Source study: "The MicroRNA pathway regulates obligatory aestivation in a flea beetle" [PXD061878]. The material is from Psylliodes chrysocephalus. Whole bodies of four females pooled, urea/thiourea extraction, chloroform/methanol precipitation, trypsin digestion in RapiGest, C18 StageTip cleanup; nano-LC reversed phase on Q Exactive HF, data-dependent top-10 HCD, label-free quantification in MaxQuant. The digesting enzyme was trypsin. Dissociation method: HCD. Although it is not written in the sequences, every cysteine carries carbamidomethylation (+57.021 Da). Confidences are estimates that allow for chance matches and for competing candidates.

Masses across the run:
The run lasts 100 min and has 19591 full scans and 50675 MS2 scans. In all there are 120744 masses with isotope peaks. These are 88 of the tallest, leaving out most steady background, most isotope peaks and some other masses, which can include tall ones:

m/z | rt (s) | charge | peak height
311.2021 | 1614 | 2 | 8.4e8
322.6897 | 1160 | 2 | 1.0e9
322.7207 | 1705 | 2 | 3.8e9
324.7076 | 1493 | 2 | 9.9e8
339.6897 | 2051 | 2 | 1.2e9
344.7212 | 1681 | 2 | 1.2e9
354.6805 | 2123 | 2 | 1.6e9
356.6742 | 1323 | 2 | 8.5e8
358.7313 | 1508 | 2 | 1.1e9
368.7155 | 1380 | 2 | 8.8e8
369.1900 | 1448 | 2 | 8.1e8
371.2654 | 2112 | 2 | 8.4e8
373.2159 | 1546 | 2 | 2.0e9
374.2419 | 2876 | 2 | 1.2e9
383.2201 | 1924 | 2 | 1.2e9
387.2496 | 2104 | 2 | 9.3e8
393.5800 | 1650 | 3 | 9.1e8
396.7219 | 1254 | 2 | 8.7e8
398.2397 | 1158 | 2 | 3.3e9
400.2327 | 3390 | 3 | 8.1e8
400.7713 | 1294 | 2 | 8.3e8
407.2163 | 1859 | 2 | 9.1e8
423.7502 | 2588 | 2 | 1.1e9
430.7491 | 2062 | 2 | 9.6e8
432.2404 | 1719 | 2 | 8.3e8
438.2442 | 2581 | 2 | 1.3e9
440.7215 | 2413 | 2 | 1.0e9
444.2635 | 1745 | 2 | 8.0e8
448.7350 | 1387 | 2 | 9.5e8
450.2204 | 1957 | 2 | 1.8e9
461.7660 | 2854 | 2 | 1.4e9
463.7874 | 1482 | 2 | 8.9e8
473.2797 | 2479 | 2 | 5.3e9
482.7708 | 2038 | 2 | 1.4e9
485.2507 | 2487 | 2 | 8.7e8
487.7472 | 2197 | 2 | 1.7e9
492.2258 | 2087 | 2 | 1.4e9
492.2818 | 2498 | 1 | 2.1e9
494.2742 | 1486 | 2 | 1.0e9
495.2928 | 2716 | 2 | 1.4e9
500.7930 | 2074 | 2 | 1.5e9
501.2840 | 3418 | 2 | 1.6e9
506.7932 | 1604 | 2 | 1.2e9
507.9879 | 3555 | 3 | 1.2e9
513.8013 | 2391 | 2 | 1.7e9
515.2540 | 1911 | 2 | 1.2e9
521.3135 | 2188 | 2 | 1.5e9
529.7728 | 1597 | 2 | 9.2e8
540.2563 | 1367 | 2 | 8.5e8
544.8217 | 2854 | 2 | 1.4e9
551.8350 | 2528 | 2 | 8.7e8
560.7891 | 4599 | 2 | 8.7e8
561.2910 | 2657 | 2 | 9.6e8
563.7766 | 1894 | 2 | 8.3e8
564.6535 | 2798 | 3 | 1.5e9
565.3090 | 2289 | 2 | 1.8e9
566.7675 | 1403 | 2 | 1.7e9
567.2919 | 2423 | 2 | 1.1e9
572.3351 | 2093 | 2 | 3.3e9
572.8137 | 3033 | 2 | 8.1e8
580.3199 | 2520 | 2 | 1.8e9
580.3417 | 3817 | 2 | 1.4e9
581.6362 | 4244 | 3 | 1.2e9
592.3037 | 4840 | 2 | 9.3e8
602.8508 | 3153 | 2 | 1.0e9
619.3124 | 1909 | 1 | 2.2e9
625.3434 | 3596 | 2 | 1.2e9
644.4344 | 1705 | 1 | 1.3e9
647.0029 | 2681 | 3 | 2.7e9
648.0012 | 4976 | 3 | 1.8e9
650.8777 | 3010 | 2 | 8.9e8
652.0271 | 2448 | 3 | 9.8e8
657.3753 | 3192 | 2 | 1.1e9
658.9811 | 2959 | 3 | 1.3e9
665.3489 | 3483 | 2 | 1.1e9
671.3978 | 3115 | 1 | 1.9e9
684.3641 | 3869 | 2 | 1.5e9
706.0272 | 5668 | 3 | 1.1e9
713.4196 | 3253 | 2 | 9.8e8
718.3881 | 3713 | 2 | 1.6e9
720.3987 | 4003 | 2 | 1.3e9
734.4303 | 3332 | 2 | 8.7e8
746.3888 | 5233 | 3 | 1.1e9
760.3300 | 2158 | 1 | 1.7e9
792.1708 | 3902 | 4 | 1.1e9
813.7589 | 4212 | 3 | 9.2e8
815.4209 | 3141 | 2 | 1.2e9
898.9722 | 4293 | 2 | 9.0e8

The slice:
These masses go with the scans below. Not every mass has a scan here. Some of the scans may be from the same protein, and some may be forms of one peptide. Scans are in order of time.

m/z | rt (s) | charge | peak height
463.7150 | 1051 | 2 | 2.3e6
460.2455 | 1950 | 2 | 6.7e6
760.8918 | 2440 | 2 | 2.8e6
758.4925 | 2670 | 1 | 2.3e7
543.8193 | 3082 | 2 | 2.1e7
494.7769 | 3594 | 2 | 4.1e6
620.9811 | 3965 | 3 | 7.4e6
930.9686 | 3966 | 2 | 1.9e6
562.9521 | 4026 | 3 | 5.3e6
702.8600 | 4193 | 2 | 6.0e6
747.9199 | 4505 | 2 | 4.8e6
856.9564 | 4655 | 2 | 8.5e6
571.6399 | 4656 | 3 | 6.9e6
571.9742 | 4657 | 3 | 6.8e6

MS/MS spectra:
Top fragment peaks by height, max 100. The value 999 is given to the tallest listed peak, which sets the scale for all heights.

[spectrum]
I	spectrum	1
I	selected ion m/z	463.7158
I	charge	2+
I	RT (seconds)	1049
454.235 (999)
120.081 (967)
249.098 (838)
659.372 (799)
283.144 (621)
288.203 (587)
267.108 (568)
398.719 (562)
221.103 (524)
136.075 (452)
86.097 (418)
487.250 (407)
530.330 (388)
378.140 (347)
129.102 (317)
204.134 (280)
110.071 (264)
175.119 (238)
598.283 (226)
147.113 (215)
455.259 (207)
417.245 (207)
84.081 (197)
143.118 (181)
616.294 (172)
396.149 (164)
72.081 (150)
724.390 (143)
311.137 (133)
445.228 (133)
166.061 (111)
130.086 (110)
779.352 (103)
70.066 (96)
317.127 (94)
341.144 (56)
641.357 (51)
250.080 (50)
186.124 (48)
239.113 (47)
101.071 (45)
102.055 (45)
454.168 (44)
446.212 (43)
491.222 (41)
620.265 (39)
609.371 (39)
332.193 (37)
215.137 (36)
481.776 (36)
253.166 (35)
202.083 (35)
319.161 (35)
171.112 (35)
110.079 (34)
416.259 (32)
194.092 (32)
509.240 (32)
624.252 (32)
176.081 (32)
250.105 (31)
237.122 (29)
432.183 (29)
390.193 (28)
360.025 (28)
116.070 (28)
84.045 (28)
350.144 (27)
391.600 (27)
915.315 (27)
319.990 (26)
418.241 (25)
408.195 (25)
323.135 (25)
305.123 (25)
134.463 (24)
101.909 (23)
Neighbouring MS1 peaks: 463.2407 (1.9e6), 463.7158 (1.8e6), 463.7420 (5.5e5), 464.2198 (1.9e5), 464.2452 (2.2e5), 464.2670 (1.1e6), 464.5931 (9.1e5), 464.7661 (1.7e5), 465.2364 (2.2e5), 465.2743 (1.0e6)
Assignments: y1 147.113, y3 390.193, y4 487.250, y5 616.294, y6 779.352, b2 311.137, y1-H2O 129.102, y1-NH3 130.086, y5-H2O 598.283, a2 283.144, EPN-H2O internal 323.135, EPN internal 341.144, Imm-P 70.066, Imm-E-H2O 84.045, Imm-K-NH3 84.081, Imm-E 102.055, Imm-F 120.081, Imm-Y 136.075
Leading candidate: FYEPNEK [98%]
Protein: Aminomethyltransferase (PSYICH_LOCUS4808, A0A9P0CNX5)

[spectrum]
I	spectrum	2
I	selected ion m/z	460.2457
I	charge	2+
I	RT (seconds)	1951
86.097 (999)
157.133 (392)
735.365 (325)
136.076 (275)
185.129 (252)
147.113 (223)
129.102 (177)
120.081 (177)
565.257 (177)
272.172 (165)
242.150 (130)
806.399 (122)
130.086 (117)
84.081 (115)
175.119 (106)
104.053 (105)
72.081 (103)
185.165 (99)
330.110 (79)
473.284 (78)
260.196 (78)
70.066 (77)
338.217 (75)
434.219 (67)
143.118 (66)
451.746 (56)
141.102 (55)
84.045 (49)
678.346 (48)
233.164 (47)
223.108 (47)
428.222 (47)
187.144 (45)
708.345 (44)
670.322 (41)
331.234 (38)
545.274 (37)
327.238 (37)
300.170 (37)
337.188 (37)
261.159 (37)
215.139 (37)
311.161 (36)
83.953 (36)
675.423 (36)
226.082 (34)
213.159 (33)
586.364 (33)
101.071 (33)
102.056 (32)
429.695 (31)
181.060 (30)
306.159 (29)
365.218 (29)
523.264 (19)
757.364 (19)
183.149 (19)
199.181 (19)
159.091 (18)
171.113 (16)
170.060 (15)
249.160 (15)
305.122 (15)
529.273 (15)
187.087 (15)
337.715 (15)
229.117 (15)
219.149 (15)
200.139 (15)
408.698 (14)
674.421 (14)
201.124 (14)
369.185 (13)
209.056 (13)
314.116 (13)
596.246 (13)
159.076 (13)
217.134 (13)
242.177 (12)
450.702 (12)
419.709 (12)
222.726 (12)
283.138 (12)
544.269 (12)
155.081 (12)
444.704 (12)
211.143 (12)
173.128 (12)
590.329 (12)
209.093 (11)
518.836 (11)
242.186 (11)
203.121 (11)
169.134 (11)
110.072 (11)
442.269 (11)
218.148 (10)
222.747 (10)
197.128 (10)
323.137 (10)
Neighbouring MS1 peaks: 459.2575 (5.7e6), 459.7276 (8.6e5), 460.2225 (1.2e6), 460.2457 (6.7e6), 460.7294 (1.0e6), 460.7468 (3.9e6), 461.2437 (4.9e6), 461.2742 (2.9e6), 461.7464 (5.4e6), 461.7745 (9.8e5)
Assignments: y1 175.119, y2 306.159, y3 434.219, y4 565.257, y5 678.346, y6 735.365, y7 806.399, b2 185.129, b3 242.150, a2 157.133, GL-CO internal 143.118, GL internal 171.113, Imm-Q-NH3 84.045, Imm-L/I 86.097, Imm-Q 101.071, Imm-M 104.053
Leading candidate: LAGLMQMR [99%]
Protein: Signal transducer and activator of transcription (PSYICH_LOCUS9537, A0A9P0CTA4)

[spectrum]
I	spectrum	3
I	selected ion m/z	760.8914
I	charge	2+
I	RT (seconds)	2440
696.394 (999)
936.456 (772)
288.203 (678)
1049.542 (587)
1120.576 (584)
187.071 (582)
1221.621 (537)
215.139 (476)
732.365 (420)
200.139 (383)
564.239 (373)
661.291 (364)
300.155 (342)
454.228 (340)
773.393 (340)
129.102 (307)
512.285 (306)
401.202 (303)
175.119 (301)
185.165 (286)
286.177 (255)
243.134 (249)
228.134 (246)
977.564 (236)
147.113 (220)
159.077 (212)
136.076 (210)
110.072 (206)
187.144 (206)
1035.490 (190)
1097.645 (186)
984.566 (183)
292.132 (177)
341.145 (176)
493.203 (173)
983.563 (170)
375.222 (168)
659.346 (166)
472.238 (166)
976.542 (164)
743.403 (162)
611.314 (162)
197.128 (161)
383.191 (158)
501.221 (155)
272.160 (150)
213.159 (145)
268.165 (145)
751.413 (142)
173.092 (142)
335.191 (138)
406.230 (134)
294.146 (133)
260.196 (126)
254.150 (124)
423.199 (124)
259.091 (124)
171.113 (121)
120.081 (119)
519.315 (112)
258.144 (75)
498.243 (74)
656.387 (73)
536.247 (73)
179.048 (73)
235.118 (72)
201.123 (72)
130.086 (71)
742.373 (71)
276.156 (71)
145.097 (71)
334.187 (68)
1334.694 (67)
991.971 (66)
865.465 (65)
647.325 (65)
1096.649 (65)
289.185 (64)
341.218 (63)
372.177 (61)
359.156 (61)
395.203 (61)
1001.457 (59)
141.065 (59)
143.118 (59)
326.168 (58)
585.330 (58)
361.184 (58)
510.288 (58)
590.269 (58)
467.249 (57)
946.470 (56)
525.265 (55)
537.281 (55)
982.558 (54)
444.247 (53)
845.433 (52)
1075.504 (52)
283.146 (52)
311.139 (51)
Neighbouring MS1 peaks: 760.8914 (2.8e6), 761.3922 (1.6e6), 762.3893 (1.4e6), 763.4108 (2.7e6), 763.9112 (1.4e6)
Assignments: y1 147.113, y2 276.156, y3 375.222, y4 512.285, y5 659.346, y6 773.393, y7 936.456, y8 1049.542, y8++ 525.265, y9 1120.576, y10 1221.621, y10++ 611.314, y11 1334.694, b2 187.071, b3 300.155, b4 401.202, b5 472.238, b6 585.330, y1-H2O 129.102, y1-NH3 130.086, y2-H2O 258.144, b4-H2O 383.191, b5-H2O 454.228, a2 159.077, a3 272.160, a5 444.247, ITA-H2O internal 268.165, ITA internal 286.177, NFHV internal 498.243, Imm-H 110.072, Imm-F 120.081, Imm-Y 136.076
Leading candidate: GEITALYNFHVEK [99%]
Protein: Aminomethyltransferase (PSYICH_LOCUS4808, A0A9P0CNX5)

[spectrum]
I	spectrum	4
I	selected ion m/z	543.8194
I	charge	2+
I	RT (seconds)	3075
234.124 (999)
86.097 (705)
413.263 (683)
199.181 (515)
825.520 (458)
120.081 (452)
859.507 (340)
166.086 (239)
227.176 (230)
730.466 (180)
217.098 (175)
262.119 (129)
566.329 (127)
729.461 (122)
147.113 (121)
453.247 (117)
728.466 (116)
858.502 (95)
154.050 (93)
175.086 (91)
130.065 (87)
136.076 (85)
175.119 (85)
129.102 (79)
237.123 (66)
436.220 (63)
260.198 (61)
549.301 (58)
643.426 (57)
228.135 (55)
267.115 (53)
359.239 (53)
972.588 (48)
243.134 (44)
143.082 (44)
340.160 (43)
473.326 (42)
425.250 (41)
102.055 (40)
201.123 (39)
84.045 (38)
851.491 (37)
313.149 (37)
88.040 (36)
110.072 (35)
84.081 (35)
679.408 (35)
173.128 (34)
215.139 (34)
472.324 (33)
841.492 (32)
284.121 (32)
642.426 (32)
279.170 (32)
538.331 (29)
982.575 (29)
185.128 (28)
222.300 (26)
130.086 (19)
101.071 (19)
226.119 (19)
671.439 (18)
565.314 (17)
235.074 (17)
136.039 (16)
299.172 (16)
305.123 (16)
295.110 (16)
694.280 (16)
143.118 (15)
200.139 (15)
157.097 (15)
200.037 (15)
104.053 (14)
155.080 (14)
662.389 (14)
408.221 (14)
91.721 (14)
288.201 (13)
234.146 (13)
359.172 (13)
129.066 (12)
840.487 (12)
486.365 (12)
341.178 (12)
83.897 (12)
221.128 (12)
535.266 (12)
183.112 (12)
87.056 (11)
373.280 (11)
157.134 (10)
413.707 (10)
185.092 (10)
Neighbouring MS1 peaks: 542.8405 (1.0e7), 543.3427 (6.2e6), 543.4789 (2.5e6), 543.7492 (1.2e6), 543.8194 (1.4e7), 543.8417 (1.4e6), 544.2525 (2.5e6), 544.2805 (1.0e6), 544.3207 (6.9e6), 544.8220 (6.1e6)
Assignments: y1 147.113, y2 260.198, y3 373.280, y4 486.365, y6 671.439, y7 728.466, y8 825.520, y8++ 413.263, y9 972.588, b2 262.119, b3 359.172, y1-H2O 129.102, y1-NH3 130.086, a1 87.056, a2 234.124, GA-CO internal 101.071, GA internal 129.066, PG internal 155.080, NL-CO internal 200.139, PGA internal 226.119, NL internal 228.135, ANL internal 299.172, PGAN internal 340.160, PGANL internal 453.247, PGANLI internal 566.329, Imm-K-NH3 84.081, Imm-L/I 86.097, Imm-F 120.081
Leading candidate: NFPGANLILK [99%]
Protein: Aminomethyltransferase (PSYICH_LOCUS4808, A0A9P0CNX5)
Probably mixed in: LLESGLIAIR/2 at m/z 542.84, with y1 175.119, b2 227.176, y2 288.201, y3 359.239, y4 472.324, y6 642.426, y7 729.461, y8 858.502

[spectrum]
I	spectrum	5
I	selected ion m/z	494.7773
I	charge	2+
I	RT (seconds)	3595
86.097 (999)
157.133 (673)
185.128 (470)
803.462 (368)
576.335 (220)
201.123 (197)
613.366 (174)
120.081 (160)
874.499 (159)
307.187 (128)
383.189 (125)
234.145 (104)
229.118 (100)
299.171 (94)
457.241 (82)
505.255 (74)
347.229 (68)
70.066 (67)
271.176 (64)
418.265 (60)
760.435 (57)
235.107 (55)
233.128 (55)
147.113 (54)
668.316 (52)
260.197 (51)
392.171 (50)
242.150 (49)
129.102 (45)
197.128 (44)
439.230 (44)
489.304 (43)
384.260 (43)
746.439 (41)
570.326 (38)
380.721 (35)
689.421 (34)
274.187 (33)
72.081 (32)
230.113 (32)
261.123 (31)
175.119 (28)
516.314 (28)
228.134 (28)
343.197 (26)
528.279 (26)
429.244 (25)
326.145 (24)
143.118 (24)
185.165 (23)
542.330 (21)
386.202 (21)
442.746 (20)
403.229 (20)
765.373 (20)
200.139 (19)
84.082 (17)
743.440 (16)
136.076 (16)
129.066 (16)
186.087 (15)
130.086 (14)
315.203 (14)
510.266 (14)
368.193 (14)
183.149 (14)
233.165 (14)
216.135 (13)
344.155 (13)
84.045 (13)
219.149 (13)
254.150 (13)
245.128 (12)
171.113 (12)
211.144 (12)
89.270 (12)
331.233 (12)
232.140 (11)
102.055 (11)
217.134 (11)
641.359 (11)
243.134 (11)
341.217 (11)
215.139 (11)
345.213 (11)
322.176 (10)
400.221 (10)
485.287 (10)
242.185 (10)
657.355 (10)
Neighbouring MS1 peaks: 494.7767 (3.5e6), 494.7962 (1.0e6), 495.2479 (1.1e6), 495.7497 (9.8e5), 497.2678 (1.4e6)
Assignments: y1 175.119, y2 274.187, y3 403.229, y4 516.314, y5 613.366, y5++ 307.187, y6 760.435, y6++ 380.721, b2 229.118, y3-NH3 386.202, a2 201.123, Imm-P 70.066, Imm-V 72.081, Imm-E-H2O 84.045, Imm-L/I 86.097, Imm-E 102.055, Imm-F 120.081
Leading candidate: DIFPIEVR [98%]
Protein: Signal transducer and activator of transcription (PSYICH_LOCUS9537, A0A9P0CTA4)

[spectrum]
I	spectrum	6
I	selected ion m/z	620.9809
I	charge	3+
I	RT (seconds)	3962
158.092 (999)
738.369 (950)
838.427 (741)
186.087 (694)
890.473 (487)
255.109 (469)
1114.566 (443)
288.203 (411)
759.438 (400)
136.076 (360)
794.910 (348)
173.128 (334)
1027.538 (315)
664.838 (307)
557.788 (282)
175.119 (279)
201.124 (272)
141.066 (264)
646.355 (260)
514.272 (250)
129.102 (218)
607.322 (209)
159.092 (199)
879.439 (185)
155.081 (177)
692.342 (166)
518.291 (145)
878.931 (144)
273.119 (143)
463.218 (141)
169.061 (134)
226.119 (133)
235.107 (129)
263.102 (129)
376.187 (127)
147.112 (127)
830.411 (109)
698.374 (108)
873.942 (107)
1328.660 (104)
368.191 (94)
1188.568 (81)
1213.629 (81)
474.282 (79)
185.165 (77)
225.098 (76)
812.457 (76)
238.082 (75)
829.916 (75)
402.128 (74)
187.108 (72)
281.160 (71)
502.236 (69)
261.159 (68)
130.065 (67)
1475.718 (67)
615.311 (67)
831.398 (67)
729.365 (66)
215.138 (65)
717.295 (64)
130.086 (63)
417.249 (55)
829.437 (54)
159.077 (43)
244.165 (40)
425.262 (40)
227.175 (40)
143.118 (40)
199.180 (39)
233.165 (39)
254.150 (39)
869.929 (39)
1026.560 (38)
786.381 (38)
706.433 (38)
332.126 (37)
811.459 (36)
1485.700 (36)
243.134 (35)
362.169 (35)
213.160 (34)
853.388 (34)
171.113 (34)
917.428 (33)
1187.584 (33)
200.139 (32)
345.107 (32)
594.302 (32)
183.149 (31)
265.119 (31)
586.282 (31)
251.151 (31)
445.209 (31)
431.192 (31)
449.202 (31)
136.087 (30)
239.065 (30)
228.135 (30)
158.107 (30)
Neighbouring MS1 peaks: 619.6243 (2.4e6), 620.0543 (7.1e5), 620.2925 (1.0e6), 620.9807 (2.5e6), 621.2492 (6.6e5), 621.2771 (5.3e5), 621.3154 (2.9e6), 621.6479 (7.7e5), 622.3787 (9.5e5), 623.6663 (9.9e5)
Assignments: y1 175.119, y2 288.203, y3 417.249, y4 518.291, y5 646.355, y6 759.438, y7 890.473, y8 1027.538, y8++ 514.272, y9 1114.566, y9++ 557.788, y10 1213.629, y10++ 607.322, y11 1328.660, y11++ 664.838, y12 1475.718, y12++ 738.369, y13++ 794.910, y14++ 838.427, y15++ 873.942, b2 186.087, b3 273.119, y14-NH3++ 829.916, b2-NH3 169.061, b3-H2O 255.109, b4-H2O 368.191, a2 158.092, precursor-NH3+++ 615.311, AS-H2O internal 141.066, AS internal 159.077, SI-CO internal 173.128, VS internal 187.108, SI internal 201.124, EI-CO internal 215.138, SH internal 225.098, IF-CO internal 233.165, FD-CO internal 235.107, EI internal 243.134, IF internal 261.159, FD internal 263.102, FDV internal 362.169, IFD internal 376.187, FDVS internal 449.202, SIFD internal 463.218, y14-NH3++ M+1 830.411
Leading candidate: NASIFDVSHMLQTEIR [99%]
Protein: Aminomethyltransferase (PSYICH_LOCUS4808, A0A9P0CNX5)
Probably mixed in: GPAMEWCDVLCLHLR/3 at m/z 619.63, with b2 155.081, b3 226.119, y3 425.262, y5 698.374, y6 811.459

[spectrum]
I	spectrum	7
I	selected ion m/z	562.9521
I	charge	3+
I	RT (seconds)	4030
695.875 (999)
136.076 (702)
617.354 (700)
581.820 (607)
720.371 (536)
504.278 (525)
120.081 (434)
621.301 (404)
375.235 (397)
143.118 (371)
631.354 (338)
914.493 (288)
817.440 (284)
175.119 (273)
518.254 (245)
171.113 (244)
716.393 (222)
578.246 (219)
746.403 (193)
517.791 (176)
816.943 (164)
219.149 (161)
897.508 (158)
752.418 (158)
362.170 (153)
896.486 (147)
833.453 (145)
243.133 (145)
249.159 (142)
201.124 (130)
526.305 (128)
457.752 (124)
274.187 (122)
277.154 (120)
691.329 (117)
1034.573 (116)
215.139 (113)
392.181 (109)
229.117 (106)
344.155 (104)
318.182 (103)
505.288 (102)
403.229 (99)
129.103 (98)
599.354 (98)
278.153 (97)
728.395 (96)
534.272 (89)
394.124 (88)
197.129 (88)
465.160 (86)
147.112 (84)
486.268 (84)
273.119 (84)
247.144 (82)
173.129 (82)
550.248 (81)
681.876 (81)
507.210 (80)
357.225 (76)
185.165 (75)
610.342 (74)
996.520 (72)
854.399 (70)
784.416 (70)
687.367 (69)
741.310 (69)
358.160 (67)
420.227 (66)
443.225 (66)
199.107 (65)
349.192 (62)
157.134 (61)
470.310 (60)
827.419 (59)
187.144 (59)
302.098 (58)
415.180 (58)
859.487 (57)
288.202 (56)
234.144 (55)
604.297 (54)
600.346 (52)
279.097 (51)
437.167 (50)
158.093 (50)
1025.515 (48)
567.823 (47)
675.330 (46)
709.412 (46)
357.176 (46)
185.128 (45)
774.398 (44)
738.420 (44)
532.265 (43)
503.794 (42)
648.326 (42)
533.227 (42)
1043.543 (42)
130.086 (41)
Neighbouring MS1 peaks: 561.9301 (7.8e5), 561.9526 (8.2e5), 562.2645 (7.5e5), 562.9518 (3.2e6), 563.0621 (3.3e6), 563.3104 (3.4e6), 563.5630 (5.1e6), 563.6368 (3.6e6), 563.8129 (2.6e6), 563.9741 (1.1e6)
Assignments: y1 147.112, y2 278.153, y3 349.192, y4 420.227, y5 534.272, y6 621.301, y7 720.371, y8 833.453, y9 996.520, b2 185.128, b4 415.180, b5 578.246, b6 691.329, b7 854.399, y1-H2O 129.103, y1-NH3 130.086, a2 157.134, a5 550.248, Imm-Y 136.076
Leading candidate: IADDYLYIVSNAAMK [99%]
Protein: Aminomethyltransferase (PSYICH_LOCUS4808, A0A9P0CNX5)

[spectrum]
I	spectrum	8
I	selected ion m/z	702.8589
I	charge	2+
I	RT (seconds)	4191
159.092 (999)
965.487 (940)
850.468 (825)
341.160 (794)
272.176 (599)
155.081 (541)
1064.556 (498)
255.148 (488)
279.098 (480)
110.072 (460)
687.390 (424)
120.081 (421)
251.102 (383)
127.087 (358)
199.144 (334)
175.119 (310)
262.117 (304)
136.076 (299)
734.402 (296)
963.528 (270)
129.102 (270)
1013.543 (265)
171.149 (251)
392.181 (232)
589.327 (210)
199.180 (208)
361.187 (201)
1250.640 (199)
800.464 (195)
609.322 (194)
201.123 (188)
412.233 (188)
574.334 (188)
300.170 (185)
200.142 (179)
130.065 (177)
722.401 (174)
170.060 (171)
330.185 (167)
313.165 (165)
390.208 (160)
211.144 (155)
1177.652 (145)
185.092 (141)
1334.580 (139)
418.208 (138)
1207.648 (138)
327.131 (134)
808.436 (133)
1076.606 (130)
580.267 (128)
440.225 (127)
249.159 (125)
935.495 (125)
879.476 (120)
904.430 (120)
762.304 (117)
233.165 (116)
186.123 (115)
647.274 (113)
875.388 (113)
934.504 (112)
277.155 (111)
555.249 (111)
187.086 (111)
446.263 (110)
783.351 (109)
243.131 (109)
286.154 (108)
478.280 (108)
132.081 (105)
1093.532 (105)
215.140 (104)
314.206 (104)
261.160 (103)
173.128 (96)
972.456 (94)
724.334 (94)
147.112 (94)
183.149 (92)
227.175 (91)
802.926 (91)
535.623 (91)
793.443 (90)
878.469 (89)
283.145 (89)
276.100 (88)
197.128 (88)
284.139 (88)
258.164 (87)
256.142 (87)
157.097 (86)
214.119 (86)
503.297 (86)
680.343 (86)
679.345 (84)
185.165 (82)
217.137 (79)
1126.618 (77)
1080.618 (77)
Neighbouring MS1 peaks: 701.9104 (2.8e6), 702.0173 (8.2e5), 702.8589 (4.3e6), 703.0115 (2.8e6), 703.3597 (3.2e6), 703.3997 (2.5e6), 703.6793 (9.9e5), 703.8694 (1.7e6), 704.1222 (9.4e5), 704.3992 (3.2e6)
Assignments: y1 175.119, y4 478.280, y5 609.322, y6 722.401, y7 793.443, y8 850.468, y9 965.487, y10 1064.556, y11 1250.640, b2 155.081, b3 341.160, b4 440.225, b5 555.249, a2 127.087, a3 313.165, a4 412.233, Imm-F 120.081, Imm-W 159.092
Leading candidate: GPWVDGAIMGFVR [99%]
Protein: Signal transducer and activator of transcription (PSYICH_LOCUS9537, A0A9P0CTA4)

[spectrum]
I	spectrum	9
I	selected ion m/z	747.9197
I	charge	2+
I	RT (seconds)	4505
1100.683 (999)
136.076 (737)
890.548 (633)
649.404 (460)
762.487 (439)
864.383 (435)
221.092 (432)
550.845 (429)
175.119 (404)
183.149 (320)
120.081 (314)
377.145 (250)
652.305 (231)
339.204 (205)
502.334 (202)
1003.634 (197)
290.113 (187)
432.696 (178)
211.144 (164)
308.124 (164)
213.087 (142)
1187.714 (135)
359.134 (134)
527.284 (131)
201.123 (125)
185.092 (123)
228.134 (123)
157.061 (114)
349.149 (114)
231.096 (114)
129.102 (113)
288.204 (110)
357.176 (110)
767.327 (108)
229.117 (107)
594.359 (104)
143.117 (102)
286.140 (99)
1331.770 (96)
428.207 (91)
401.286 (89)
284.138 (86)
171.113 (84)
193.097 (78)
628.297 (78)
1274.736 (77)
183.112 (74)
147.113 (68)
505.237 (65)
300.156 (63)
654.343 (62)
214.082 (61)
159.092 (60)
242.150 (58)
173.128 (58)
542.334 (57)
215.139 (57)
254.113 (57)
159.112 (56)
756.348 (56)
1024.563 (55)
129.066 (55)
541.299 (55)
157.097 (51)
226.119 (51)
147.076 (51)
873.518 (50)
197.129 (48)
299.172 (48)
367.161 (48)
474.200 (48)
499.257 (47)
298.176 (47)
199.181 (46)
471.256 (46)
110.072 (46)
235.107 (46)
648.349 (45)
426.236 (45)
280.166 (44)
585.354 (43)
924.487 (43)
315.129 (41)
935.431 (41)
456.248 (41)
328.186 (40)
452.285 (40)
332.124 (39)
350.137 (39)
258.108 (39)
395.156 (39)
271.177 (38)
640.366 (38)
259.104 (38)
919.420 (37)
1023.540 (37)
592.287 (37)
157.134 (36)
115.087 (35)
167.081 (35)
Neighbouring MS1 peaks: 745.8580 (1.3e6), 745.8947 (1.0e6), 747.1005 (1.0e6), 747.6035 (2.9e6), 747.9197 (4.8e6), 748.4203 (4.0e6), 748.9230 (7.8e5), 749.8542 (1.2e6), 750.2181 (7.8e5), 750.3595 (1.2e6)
Assignments: y1 175.119, y2 288.204, y3 401.286, y4 502.334, y5 649.404, y6 762.487, y7 890.548, y8 1003.634, y9 1100.683, y9++ 550.845, y10 1187.714, y10++ 594.359, y11 1274.736, y12 1331.770, b2 221.092, b3 308.124, b4 395.156, y2-NH3 271.177, y7-NH3 873.518, y9-NH3++ 542.334, y10-H2O++ 585.354, b3-H2O 290.113, b4-H2O 377.145, b5-H2O 474.200, a2 193.097, a4 367.161, SP-CO internal 157.097, SP-H2O internal 167.081, PI-CO internal 183.149, SP internal 185.092, TL-H2O internal 197.129, PI internal 211.144, TL internal 215.139, IQ internal 242.150, SPI-H2O internal 280.166, SPI internal 298.176, PIQ internal 339.204, SPIQ internal 426.236, PIQL internal 452.285, Imm-F 120.081, Imm-Y 136.076
Leading candidate: YGSSPIQLFTLIR [99%]
Protein: Signal transducer and activator of transcription (PSYICH_LOCUS9537, A0A9P0CTA4)

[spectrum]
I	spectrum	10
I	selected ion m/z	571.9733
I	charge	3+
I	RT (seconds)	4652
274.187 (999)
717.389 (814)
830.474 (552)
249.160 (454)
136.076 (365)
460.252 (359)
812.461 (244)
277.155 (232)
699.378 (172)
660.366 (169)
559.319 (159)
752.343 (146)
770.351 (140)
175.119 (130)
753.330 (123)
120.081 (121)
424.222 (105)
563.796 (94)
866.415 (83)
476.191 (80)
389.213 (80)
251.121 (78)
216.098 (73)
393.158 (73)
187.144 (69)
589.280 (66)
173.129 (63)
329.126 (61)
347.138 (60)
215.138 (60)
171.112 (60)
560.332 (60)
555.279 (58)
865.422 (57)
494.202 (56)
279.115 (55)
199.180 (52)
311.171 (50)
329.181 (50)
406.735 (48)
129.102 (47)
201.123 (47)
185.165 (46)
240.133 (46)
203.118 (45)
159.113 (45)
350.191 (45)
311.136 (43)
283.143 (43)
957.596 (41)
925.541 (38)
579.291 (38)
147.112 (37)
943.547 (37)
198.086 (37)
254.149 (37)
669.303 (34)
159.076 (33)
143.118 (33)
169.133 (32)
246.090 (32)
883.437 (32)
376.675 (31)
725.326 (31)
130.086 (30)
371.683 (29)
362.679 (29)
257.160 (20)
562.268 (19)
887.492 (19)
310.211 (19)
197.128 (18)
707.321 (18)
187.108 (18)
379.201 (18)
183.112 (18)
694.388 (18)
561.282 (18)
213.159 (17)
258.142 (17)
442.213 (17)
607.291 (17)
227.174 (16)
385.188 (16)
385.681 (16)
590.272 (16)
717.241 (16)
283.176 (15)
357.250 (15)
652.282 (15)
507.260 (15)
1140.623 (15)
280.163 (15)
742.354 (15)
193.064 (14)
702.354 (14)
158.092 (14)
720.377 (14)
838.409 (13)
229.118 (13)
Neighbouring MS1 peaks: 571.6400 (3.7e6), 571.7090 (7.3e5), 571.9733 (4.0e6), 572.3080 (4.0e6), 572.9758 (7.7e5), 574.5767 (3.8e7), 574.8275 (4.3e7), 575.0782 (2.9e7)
Assignments: y1 175.119, y2 274.187, y3 389.213, y4 460.252, y5 559.319, y5++ 280.163, y6 660.366, y7 717.389, y8 830.474, y9 943.547, b2 277.155, b3 424.222, b5 669.303, b6 770.351, b7 883.437, y1-NH3 158.092, y2-NH3 257.160, y7-H2O 699.378, y7-H2O++ 350.191, y8-H2O 812.461, y8-H2O++ 406.735, y9-H2O 925.541, y11-H2O 1140.623, b5-NH3 652.282, b6-H2O 752.343, b6-NH3 753.330, b7-H2O 865.422, b7-NH3 866.415, a2 249.160, a6 742.354, IG-CO internal 143.118, GT internal 159.076, IG internal 171.112, TV-CO internal 173.129, TV-H2O internal 183.112, TI-CO internal 187.144, TI-H2O internal 197.128, NT-H2O internal 198.086, II-CO internal 199.180, TV internal 201.123, TI internal 215.138, NT internal 216.098, II internal 227.174, GTV-H2O internal 240.133, MN internal 246.090, FM-CO internal 251.121, GTV internal 258.142, FM internal 279.115, YF-CO internal 283.143, YF internal 311.136, NTI-H2O internal 311.171, MNT-H2O internal 329.126, NTI internal 329.181, MNT internal 347.138, FMN internal 393.158, FMNT internal 494.202, Imm-F 120.081, Imm-Y 136.076
Leading candidate: LYFMNTIIGTVADVR at M+1 [99%]
Protein: Aminomethyltransferase (PSYICH_LOCUS4808, A0A9P0CNX5)

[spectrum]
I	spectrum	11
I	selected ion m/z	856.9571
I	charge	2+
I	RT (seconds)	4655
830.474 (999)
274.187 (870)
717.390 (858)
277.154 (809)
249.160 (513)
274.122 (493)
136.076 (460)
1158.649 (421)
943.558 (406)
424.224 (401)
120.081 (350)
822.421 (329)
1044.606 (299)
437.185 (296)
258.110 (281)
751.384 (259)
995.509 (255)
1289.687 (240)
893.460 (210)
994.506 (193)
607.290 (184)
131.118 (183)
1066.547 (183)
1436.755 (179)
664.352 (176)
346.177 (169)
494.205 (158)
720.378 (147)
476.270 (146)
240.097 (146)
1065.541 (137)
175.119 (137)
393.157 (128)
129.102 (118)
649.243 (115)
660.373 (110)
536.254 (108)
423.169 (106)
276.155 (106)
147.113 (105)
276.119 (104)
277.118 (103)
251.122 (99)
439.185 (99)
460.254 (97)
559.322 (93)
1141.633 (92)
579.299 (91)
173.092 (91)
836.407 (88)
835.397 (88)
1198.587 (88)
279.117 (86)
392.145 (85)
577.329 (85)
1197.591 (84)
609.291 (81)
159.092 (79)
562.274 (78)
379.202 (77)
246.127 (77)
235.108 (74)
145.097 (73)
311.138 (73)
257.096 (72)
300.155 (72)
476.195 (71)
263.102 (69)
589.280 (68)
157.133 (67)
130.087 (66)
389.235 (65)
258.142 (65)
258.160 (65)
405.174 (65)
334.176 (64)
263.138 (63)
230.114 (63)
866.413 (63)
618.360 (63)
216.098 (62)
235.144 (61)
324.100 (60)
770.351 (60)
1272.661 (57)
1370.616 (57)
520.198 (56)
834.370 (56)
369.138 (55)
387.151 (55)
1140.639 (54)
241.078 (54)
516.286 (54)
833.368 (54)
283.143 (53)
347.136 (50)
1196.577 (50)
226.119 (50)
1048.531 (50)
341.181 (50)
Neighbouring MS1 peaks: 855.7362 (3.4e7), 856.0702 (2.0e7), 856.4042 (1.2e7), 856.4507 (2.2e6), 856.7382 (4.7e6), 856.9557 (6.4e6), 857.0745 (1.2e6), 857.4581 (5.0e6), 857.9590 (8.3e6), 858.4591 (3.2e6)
Assignments: y1 175.119, y2 274.187, y4 460.254, y5 559.322, y6 660.373, y7 717.390, y8 830.474, y9 943.558, y10 1044.606, y11 1158.649, y12 1289.687, y13 1436.755, b2 277.154, b3 424.224, b6 770.351, y11-H2O 1140.639, y11-NH3 1141.633, y12-NH3 1272.661, b7-NH3 866.413, a2 249.160, NT internal 216.098, FM-CO internal 251.122, FM internal 279.117, YF-CO internal 283.143, YF internal 311.138, MNT internal 347.136, FMN internal 393.157, FMNT internal 494.205, Imm-F 120.081, Imm-Y 136.076
Leading candidate: LYFMNTIIGTVADVR [99%]
Protein: Aminomethyltransferase (PSYICH_LOCUS4808, A0A9P0CNX5)

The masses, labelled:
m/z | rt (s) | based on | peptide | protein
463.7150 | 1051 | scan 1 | FYEPNEK | Aminomethyltransferase (A0A9P0CNX5)
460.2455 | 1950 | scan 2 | LAGLMQMR | Signal transducer and activator of transcription (A0A9P0CTA4)
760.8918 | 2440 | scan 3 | GEITALYNFHVEK | Aminomethyltransferase (A0A9P0CNX5)
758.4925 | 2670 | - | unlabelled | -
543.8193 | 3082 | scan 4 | NFPGANLILK | Aminomethyltransferase (A0A9P0CNX5)
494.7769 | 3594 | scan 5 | DIFPIEVR | Signal transducer and activator of transcription (A0A9P0CTA4)
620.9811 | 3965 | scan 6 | NASIFDVSHMLQTEIR | Aminomethyltransferase (A0A9P0CNX5)
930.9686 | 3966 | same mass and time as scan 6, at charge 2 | NASIFDVSHMLQTEIR | Aminomethyltransferase (A0A9P0CNX5)
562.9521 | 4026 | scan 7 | IADDYLYIVSNAAMK | Aminomethyltransferase (A0A9P0CNX5)
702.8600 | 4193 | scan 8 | GPWVDGAIMGFVR | Signal transducer and activator of transcription (A0A9P0CTA4)
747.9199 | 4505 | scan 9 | YGSSPIQLFTLIR | Signal transducer and activator of transcription (A0A9P0CTA4)
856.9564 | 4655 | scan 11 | LYFMNTIIGTVADVR | Aminomethyltransferase (A0A9P0CNX5)
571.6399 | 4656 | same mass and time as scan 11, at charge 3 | LYFMNTIIGTVADVR | Aminomethyltransferase (A0A9P0CNX5)
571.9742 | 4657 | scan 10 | LYFMNTIIGTVADVR at M+1 | Aminomethyltransferase (A0A9P0CNX5)

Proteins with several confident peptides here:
- Scans 1, 3, 4, 6, 7, 10 and 11: 6 peptides of Aminomethyltransferase (PSYICH_LOCUS4808, A0A9P0CNX5). These scans cover residues 25-37, 68-83, 128-142, 169-175, 200-214 and 299-308 of its 403 residues.
- Scans 2, 5, 8 and 9: 4 peptides of Signal transducer and activator of transcription (PSYICH_LOCUS9537, A0A9P0CTA4). These scans cover residues 23-30, 99-111, 219-226 and 586-598 of its 776 residues.